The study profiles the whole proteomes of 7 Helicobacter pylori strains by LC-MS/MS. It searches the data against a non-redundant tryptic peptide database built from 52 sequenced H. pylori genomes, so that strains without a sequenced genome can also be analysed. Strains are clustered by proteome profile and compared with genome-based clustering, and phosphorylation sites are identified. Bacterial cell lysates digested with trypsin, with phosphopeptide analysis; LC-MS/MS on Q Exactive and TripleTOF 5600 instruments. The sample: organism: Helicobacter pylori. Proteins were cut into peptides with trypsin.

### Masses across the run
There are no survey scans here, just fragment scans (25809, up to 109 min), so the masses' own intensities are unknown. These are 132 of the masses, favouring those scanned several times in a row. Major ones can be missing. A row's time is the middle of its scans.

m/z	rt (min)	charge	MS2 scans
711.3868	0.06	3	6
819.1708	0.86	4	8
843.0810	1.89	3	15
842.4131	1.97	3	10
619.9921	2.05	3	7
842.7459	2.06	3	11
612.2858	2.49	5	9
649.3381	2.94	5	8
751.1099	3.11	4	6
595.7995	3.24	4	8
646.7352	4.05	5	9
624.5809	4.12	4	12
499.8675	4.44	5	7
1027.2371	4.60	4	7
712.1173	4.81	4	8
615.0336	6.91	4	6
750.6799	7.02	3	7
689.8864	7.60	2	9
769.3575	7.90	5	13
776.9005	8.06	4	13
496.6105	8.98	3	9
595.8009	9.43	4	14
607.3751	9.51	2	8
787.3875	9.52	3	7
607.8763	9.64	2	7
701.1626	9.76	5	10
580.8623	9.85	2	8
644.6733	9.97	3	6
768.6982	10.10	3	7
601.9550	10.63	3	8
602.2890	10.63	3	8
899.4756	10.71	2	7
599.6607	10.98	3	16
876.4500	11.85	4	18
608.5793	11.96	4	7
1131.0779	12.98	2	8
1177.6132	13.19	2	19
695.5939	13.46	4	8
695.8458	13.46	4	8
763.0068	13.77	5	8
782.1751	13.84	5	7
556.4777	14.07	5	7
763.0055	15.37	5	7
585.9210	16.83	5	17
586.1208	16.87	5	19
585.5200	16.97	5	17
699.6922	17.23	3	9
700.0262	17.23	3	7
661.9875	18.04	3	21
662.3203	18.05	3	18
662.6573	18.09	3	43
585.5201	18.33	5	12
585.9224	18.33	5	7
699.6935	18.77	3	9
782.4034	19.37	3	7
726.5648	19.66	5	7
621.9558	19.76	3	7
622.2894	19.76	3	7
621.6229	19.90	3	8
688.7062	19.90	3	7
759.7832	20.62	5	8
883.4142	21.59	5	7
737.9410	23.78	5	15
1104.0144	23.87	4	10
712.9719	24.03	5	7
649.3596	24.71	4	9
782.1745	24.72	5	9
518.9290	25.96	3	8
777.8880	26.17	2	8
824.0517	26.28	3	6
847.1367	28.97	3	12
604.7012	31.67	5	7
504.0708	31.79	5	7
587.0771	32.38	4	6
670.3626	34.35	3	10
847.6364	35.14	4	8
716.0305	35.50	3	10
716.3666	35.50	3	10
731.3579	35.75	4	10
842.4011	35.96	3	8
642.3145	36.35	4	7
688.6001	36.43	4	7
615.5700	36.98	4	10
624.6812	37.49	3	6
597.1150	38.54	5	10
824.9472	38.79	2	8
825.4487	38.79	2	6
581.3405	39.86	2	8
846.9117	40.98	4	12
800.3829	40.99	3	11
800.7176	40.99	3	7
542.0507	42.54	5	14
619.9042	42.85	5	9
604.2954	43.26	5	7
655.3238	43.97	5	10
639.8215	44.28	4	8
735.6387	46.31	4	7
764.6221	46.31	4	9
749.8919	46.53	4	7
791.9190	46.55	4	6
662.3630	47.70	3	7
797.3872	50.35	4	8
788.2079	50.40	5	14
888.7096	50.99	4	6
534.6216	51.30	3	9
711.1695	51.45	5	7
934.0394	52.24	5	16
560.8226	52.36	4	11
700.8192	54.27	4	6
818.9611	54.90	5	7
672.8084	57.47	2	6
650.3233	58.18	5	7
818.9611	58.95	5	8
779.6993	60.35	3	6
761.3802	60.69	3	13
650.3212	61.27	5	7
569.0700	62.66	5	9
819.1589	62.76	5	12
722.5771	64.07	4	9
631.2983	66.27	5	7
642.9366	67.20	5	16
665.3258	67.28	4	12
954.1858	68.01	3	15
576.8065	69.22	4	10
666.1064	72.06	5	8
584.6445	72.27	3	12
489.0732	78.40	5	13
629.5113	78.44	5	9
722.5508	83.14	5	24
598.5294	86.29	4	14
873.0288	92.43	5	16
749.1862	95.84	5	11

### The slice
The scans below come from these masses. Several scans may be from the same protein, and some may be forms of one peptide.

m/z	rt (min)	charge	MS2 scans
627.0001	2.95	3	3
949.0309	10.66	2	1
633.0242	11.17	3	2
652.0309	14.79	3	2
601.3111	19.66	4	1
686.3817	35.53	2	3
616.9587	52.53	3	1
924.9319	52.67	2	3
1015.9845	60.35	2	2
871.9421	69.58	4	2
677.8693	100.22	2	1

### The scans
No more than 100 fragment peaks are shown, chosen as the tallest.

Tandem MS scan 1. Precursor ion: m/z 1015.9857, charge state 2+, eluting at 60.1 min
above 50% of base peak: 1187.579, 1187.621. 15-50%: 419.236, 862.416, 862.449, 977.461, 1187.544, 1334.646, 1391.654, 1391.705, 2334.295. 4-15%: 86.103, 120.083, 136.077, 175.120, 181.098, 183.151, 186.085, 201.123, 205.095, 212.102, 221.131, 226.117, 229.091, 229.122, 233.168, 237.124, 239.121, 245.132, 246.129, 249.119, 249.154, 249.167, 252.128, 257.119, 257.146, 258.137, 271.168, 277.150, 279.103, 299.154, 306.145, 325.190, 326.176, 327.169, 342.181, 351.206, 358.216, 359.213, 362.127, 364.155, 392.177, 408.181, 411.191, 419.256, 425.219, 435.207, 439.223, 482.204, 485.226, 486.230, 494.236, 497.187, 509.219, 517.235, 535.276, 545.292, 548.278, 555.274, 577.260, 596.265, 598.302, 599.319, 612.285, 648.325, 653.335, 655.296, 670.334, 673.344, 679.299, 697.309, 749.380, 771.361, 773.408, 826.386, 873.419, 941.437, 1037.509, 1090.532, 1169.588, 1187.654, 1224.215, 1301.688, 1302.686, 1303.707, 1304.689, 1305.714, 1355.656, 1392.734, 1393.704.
Annotation: 175.120: y(1); 419.236: y(3); 648.325: y(5); 862.449: y(7); 977.461: y(8); 1187.621: y(10); 1391.705: y(12); 277.150: b(2); 392.177: b(3); 697.309: b(6); 941.437: b(8); 517.235: y(4)-NH3; 1169.588: y(10)-H2O; 679.299: b(6)-H2O; 826.386: b(7)-H2O; 306.145: int. TFG; 120.083: immonium F; 136.077: immonium Y
Interpretation: LYDTFGFPLDLTNDMLR
Assignment confidence: 99%
Protein: Alanine--tRNA ligase (alaS, Q9ZJY5)

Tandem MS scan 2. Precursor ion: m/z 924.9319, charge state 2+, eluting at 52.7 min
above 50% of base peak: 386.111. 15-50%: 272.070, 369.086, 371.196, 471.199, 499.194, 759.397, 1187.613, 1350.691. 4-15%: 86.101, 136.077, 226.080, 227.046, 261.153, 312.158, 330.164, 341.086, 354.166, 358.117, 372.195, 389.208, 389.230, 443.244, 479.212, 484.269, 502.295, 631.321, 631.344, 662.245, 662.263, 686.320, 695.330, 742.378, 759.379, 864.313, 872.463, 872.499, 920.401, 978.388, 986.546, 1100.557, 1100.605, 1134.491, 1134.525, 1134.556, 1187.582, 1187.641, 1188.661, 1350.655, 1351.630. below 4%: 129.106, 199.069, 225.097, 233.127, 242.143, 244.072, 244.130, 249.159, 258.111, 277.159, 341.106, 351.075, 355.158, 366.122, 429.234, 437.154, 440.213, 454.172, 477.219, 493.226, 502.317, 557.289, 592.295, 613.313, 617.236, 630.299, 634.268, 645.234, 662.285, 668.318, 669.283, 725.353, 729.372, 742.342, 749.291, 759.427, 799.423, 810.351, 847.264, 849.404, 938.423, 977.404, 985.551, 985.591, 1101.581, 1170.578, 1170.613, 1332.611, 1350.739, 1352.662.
Annotation: 261.153: y(2); 389.208: y(3); 502.295: y(4); 631.344: y(5); 759.397: y(6); 872.499: y(7); 985.551: y(8); 1100.605: y(9); 1187.613: y(10); 1350.691: y(11); 272.070: b(2); 386.111: b(3); 499.194: b(4); 662.263: b(5); 749.291: b(6); 864.313: b(7); 977.404: b(8); 244.130: y(2)-NH3; 372.195: y(3)-NH3; 742.378: y(6)-NH3; 1170.613: y(10)-NH3; 369.086: b(3)-NH3; 645.234: b(5)-NH3; 244.072: a(2); 358.117: a(3); 471.199: a(4); 226.080: int. Q[-17.0265]N; 429.234: int. SDLI; 479.212: int. LYSD; 136.077: immonium Y
Interpretation: C[+57.0215]Q[-17.0265]NLYSDLIQEIQNK
Assignment confidence: 50%
Next best: C[+57.0215]QN[-17.0265]LYSDLIQEIQNK (25%); another sequence or form (25%)
Protein: Cag pathogenicity island protein 7 (cag7, A0A2Z5VEQ1), if the peptide is right

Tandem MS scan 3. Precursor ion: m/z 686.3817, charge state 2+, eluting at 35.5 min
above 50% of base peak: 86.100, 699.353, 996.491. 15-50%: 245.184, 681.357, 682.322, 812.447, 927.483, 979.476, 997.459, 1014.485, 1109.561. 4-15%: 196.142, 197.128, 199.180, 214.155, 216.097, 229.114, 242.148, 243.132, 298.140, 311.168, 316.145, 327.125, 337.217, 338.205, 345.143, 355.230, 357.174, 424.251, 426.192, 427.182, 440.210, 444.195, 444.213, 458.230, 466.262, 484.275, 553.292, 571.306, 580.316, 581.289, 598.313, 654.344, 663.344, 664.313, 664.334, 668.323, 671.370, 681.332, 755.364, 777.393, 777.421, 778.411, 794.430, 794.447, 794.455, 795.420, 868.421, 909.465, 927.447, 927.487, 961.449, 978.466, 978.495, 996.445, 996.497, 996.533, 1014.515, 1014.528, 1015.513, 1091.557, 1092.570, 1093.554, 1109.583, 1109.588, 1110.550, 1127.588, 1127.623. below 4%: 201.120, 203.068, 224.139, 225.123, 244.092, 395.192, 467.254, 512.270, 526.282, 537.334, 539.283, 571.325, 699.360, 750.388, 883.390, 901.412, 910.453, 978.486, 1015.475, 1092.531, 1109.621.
Annotation: 245.184: y(2); 242.148: b(2); 355.230: b(3); 484.275: b(4); 598.313: b(5); 699.360: b(6); 812.447: b(7); 927.483: b(8); 1014.515: b(9); 1127.588: b(10); 224.139: b(2)-H2O; 225.123: b(2)-NH3; 337.217: b(3)-H2O; 338.205: b(3)-NH3; 466.262: b(4)-H2O; 467.254: b(4)-NH3; 580.316: b(5)-H2O; 581.289: b(5)-NH3; 681.357: b(6)-H2O; 794.447: b(7)-H2O; 795.420: b(7)-NH3; 909.465: b(8)-H2O; 910.453: b(8)-NH3; 996.497: b(9)-H2O; 997.459: b(9)-NH3; 1109.583: b(10)-H2O; 1110.550: b(10)-NH3; 214.155: a(2); 671.370: a(6); 357.174: int. LEN
Interpretation: QILENTIDSLIL
Assignment confidence: 99%
Protein: Purine-nucleoside phosphorylase (F7218_02830, A0A7K1NZK8)

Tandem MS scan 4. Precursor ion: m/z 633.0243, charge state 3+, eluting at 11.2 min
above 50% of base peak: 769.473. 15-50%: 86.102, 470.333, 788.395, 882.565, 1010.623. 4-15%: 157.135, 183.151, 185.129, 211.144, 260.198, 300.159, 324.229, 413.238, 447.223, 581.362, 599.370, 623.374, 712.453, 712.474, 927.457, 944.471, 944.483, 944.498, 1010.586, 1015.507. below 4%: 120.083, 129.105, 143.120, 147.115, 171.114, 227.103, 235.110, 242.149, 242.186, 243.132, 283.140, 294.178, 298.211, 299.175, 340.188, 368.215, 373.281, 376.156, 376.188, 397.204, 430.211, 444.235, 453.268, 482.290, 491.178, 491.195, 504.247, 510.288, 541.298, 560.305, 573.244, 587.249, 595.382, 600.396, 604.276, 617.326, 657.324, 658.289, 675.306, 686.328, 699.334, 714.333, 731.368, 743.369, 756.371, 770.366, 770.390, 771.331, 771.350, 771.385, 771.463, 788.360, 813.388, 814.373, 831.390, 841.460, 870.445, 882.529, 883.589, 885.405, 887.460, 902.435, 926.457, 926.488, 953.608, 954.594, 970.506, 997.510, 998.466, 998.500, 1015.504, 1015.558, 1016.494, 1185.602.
Annotation: 147.115: y(1); 260.198: y(2); 373.281: y(3); 470.333: y(4); 599.370: y(5); 712.453: y(6); 769.473: y(7); 882.565: y(8); 953.608: y(9); 1010.623: y(10); 185.129: b(2); 298.211: b(3); 413.238: b(4); 560.305: b(5); 617.326: b(6); 731.368: b(7); 788.395: b(8); 887.460: b(9); 944.483: b(10); 1015.507: b(11); 242.186: y(2)-H2O; 581.362: y(5)-H2O; 714.333: b(7)-NH3; 770.390: b(8)-H2O; 870.445: b(9)-NH3; 926.488: b(10)-H2O; 927.457: b(10)-NH3; 997.510: b(11)-H2O; 998.500: b(11)-NH3; 157.135: a(2); 171.114: int. LG; 183.151: int. PI-CO; 211.144: int. PI; 227.103: int. EP; 242.149: int. GAL; 243.132: int. LE; 324.229: int. PIL; 340.188: int. LEP; 376.188: int. LDF; 397.204: int. GLEP; 447.223: int. ALDF; 453.268: int. LEPI; 120.083: immonium F
Interpretation: IALDFGNGVGALGLEPILK
Assignment confidence: 99%
Protein: Phosphomannomutase/phosphoglucomutase (F7218_03775, A0A7K1P058)

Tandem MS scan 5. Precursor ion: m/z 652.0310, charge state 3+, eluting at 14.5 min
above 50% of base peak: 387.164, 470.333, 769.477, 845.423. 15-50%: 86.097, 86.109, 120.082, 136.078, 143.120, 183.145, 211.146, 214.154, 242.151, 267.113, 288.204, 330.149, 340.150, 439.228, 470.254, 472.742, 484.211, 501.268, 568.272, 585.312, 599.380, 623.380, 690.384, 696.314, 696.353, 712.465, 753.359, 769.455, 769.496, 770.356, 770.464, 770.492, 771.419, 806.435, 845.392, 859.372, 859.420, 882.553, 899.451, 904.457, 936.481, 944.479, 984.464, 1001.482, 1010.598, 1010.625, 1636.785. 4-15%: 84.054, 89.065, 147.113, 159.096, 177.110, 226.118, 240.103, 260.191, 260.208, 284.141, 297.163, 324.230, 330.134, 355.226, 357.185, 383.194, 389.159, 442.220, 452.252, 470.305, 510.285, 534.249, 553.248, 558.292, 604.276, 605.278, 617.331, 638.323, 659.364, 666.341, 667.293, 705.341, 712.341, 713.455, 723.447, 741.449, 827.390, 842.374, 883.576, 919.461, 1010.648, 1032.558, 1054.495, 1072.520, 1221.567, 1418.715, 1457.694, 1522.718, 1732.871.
Against scan 4, this peptide measures about 57.02 Da heavier. Shared peaks include that scan's y(1), y(4), y(5), y(6), y(7), y(8) and y(10). Shifted by that mass: scan 4's b(2) to 242.151, b(4) to 470.254, b(5) to 617.331, b(8) to 845.423, b(9) to 944.479.
Annotation: 147.113: y(1); 470.333: y(4); 599.380: y(5); 712.465: y(6); 769.477: y(7); 882.553: y(8); 1010.625: y(10); 242.151: b(2); 470.254: b(4); 617.331: b(5); 845.423: b(8); 944.479: b(9); 452.252: b(4)-H2O; 827.390: b(8)-H2O; 984.464: b(10)-NH3; 143.120: a(1); 214.154: a(2); 324.230: int. PIL; 86.097: immonium L/I; 120.082: immonium F
Interpretation: [+57.0215]-IALDFGNGVGALGLEPILK
Assignment confidence: 65%
Next best: another sequence or form (35%)
Protein: Phosphomannomutase/phosphoglucomutase (F7218_03775, A0A7K1P058), if the peptide is right

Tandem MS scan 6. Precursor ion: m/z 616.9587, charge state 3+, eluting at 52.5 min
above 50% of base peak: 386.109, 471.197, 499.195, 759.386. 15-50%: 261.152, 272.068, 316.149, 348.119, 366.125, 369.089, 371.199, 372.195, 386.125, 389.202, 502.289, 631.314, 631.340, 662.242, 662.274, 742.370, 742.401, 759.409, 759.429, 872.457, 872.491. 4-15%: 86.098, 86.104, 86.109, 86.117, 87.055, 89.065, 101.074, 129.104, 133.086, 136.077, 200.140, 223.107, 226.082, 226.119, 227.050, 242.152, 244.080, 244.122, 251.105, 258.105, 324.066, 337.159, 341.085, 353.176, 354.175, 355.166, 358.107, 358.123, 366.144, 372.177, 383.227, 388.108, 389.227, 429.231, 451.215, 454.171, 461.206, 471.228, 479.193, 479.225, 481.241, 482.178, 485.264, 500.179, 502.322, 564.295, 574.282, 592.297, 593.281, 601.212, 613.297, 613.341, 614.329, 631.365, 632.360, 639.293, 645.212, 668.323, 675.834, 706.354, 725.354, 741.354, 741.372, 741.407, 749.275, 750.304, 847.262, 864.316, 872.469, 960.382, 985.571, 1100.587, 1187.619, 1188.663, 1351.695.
Annotation: 261.152: y(2); 502.289: y(4); 631.340: y(5); 759.409: y(6); 872.491: y(7); 985.571: y(8); 1100.587: y(9); 1187.619: y(10); 675.834: y(11) 2+; 272.068: b(2); 386.109: b(3); 499.195: b(4); 749.275: b(6); 864.316: b(7); 485.264: y(4)-NH3; 613.341: y(5)-H2O; 741.372: y(6)-H2O; 742.370: y(6)-NH3; 371.199: y(6)-H2O 2+; 369.089: b(3)-NH3; 482.178: b(4)-NH3; 960.382: b(8)-NH3; 358.123: a(3); 471.197: a(4); 316.149: int. SDL; 348.119: int. YSD-H2O; 366.125: int. YSD; 429.231: int. SDLI; 86.098: immonium L/I; 87.055: immonium N; 136.077: immonium Y
Interpretation: C[+57.0215]Q[-17.0265]NLYSDLIQEIQNK
Assignment confidence: 60%
Next best: C[+57.0215]QN[-17.0265]LYSDLIQEIQNK (15%); another sequence or form (25%)
Protein: Cag pathogenicity island protein 7 (cag7, A0A2Z5VEQ1), if the peptide is right

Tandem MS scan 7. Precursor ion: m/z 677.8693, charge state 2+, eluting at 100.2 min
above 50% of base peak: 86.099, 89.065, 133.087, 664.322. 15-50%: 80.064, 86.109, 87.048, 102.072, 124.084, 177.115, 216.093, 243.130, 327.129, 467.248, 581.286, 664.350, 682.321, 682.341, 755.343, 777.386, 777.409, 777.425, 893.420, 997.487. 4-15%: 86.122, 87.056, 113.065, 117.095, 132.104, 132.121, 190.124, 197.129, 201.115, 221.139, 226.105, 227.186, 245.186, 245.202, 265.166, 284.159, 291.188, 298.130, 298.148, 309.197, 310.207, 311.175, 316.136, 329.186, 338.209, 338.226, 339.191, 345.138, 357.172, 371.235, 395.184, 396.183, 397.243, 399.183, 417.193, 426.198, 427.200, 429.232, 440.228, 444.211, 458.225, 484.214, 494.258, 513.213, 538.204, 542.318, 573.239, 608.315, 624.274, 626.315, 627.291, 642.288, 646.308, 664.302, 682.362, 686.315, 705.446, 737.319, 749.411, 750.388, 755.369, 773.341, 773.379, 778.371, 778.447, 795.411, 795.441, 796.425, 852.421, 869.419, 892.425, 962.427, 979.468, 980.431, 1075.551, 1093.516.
Compared with scan 3, the neutral mass is about 17.02 Da lighter. Shared peaks include that scan's y(2). Shifted by that mass: that scan's b(3) to 338.209, b(4) to 467.248, b(5) to 581.286, b(6) to 682.341, b(7) to 795.411.
Annotation: 132.104: y(1); 245.186: y(2); 338.209: b(3); 467.248: b(4); 581.286: b(5); 682.341: b(6); 795.411: b(7); 997.487: b(9); 542.318: y(5)-H2O; 664.322: b(6)-H2O; 777.409: b(7)-H2O; 892.425: b(8)-H2O; 893.420: b(8)-NH3; 979.468: b(9)-H2O; 197.129: a(2); 310.207: a(3); 327.129: int. ENT-H2O; 345.138: int. ENT; 429.232: int. IDSL; 444.211: int. NTID; 458.225: int. LENT; 86.099: immonium L/I; 87.056: immonium N
Interpretation: [-17.0265]-QILENTIDSLIL
Assignment confidence: 99%
Protein: Purine-nucleoside phosphorylase (F7218_02830, A0A7K1NZK8)

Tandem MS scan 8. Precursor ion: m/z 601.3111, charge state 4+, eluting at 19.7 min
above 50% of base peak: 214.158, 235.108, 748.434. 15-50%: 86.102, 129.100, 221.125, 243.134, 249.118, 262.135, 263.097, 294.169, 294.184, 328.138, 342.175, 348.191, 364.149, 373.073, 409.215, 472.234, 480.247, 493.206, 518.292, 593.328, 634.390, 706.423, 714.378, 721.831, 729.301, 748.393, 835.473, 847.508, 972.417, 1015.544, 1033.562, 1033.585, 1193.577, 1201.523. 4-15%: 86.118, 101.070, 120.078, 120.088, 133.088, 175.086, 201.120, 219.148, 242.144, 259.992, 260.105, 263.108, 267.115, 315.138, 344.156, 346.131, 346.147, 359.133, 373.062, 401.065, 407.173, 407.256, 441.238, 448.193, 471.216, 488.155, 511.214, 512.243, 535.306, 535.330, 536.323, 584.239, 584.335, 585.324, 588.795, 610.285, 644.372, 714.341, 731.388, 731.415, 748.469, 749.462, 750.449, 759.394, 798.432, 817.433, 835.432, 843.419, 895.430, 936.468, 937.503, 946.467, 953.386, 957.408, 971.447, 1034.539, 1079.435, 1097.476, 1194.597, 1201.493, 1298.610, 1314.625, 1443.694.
Annotation: 294.184: y(2); 535.330: y(4); 634.390: y(5); 748.434: y(6); 847.508: y(7); 471.216: b(4); 729.301: b(6); 971.447: b(8); 721.831: b(12) 2+; 129.100: y(1)-H2O; 518.292: y(4)-NH3; 731.415: y(6)-NH3; 101.070: a(1); 214.158: a(2); 342.175: int. NVQ
Interpretation: [+57.0215]-ALNDEELEKVEDLVNVQIFK
Assignment confidence: 35%
Next best: another sequence or form (65%)
Protein: a variant or close relative of Alanine--tRNA ligase (alaS, Q9ZJY5), if the peptide is right

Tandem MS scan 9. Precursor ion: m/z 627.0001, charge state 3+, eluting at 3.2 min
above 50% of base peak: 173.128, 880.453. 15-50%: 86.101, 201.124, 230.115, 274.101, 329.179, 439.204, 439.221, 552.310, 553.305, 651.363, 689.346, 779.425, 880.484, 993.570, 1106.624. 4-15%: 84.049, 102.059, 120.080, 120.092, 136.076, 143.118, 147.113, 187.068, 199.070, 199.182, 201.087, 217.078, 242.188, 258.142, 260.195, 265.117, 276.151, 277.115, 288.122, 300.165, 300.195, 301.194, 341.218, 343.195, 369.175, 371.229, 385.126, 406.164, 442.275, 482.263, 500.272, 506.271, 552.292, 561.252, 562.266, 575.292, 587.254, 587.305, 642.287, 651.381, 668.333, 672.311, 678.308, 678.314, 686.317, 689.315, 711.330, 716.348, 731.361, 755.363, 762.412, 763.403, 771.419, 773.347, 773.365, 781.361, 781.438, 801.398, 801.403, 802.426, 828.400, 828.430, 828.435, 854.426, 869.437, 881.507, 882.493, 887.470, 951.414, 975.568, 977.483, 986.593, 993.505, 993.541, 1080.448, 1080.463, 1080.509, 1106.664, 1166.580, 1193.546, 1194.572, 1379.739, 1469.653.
Annotation: 147.113: y(1); 276.151: y(2); 439.221: y(3); 552.310: y(4); 651.363: y(5); 779.425: y(6); 880.484: y(7); 993.570: y(8); 1106.664: y(9); 1379.739: y(12); 201.124: b(2); 300.195: b(3); 371.229: b(4); 500.272: b(5); 587.305: b(6); 773.365: b(8); 258.142: y(2)-H2O; 762.412: y(6)-NH3; 975.568: y(8)-H2O; 887.470: y(16)-H2O 2+; 482.263: b(5)-H2O; 755.363: b(8)-H2O; 173.128: a(2); 274.101: int. ESG; 288.122: int. AES; 341.218: int. QVL; 343.195: int. ITQ; 136.076: immonium Y
Interpretation: SIVAESGELITQVLYEK
Assignment confidence: 99%
Protein: Diaminopimelate decarboxylase (lysA, B4XMC6)

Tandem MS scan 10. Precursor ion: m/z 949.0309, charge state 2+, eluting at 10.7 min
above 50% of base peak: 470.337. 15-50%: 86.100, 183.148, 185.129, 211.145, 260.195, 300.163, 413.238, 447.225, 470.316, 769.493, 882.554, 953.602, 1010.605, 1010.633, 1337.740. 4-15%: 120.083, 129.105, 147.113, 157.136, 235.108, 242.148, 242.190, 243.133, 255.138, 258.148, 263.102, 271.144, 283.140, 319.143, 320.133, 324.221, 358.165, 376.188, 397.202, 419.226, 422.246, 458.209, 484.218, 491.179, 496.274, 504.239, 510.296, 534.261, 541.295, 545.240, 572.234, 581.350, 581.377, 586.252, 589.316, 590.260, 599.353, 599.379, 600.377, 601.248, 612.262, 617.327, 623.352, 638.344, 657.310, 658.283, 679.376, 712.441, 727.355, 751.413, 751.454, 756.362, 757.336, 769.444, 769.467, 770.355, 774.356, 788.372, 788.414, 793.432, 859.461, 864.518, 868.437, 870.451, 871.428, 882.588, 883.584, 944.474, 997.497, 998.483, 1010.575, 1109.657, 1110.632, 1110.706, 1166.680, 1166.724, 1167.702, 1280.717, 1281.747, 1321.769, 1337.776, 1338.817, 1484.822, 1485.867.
Same neutral mass as scan 4, in a different charge state. Shared peaks include that scan's b(10), y(1), y(2), y(4), y(5), y(8), y(9) and y(10).
Annotation: 147.113: y(1); 260.195: y(2); 470.337: y(4); 599.379: y(5); 769.493: y(7); 882.554: y(8); 953.602: y(9); 1010.633: y(10); 1166.724: y(12); 1337.776: y(14); 1484.822: y(15); 185.129: b(2); 413.238: b(4); 617.327: b(6); 944.474: b(10); 581.377: y(5)-H2O; 870.451: b(9)-NH3; 997.497: b(11)-H2O; 998.483: b(11)-NH3; 1280.717: b(14)-H2O; 157.136: a(2); 242.148: int. GAL; 376.188: int. LDF; 447.225: int. ALDF; 120.083: immonium F
Interpretation: IALDFGNGVGALGLEPILK
Assignment confidence: 99%
Protein: Phosphomannomutase/phosphoglucomutase (F7218_03775, A0A7K1P058)

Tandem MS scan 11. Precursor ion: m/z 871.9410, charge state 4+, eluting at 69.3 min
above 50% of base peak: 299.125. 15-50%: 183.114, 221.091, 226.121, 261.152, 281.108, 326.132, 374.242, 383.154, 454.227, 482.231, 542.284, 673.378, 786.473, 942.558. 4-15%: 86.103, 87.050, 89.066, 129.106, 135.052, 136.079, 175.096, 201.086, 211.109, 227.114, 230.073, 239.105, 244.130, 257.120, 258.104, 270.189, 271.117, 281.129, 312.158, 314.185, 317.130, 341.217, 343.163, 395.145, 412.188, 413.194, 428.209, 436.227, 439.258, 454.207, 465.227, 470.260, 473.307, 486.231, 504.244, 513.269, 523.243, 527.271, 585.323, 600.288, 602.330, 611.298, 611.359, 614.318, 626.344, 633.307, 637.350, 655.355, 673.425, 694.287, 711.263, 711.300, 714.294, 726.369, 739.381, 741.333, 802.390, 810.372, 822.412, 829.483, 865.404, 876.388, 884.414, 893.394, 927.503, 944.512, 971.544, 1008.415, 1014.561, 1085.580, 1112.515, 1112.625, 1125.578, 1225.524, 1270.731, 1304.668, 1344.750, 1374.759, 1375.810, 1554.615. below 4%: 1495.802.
Annotation: -
Interpretation: unassigned

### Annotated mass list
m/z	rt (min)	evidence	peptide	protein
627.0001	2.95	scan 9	SIVAESGELITQVLYEK	lysA
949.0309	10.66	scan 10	IALDFGNGVGALGLEPILK	Phosphomannomutase/phosphoglucomutase (A0A7K1P058)
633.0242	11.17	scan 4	IALDFGNGVGALGLEPILK	Phosphomannomutase/phosphoglucomutase (A0A7K1P058)
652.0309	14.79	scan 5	[+57.0215]-IALDFGNGVGALGLEPILK (uncertain)	Phosphomannomutase/phosphoglucomutase (A0A7K1P058), if the peptide is right
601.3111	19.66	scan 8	[+57.0215]-ALNDEELEKVEDLVNVQIFK (only a guess)	a variant or close relative of alaS, if the peptide is right
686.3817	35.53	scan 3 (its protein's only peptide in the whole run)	QILENTIDSLIL	Purine-nucleoside phosphorylase (A0A7K1NZK8) (rests on one peptide)
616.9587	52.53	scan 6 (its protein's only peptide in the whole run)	C[+57.0215]Q[-17.0265]NLYSDLIQEIQNK (uncertain)	cag7, if the peptide is right (rests on one peptide)
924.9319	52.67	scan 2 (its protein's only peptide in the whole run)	C[+57.0215]Q[-17.0265]NLYSDLIQEIQNK (uncertain)	cag7, if the peptide is right (rests on one peptide)
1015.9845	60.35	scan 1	LYDTFGFPLDLTNDMLR	alaS
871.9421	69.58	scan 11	unlabelled	-
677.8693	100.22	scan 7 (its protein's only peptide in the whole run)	[-17.0265]-QILENTIDSLIL	Purine-nucleoside phosphorylase (A0A7K1NZK8) (rests on one peptide)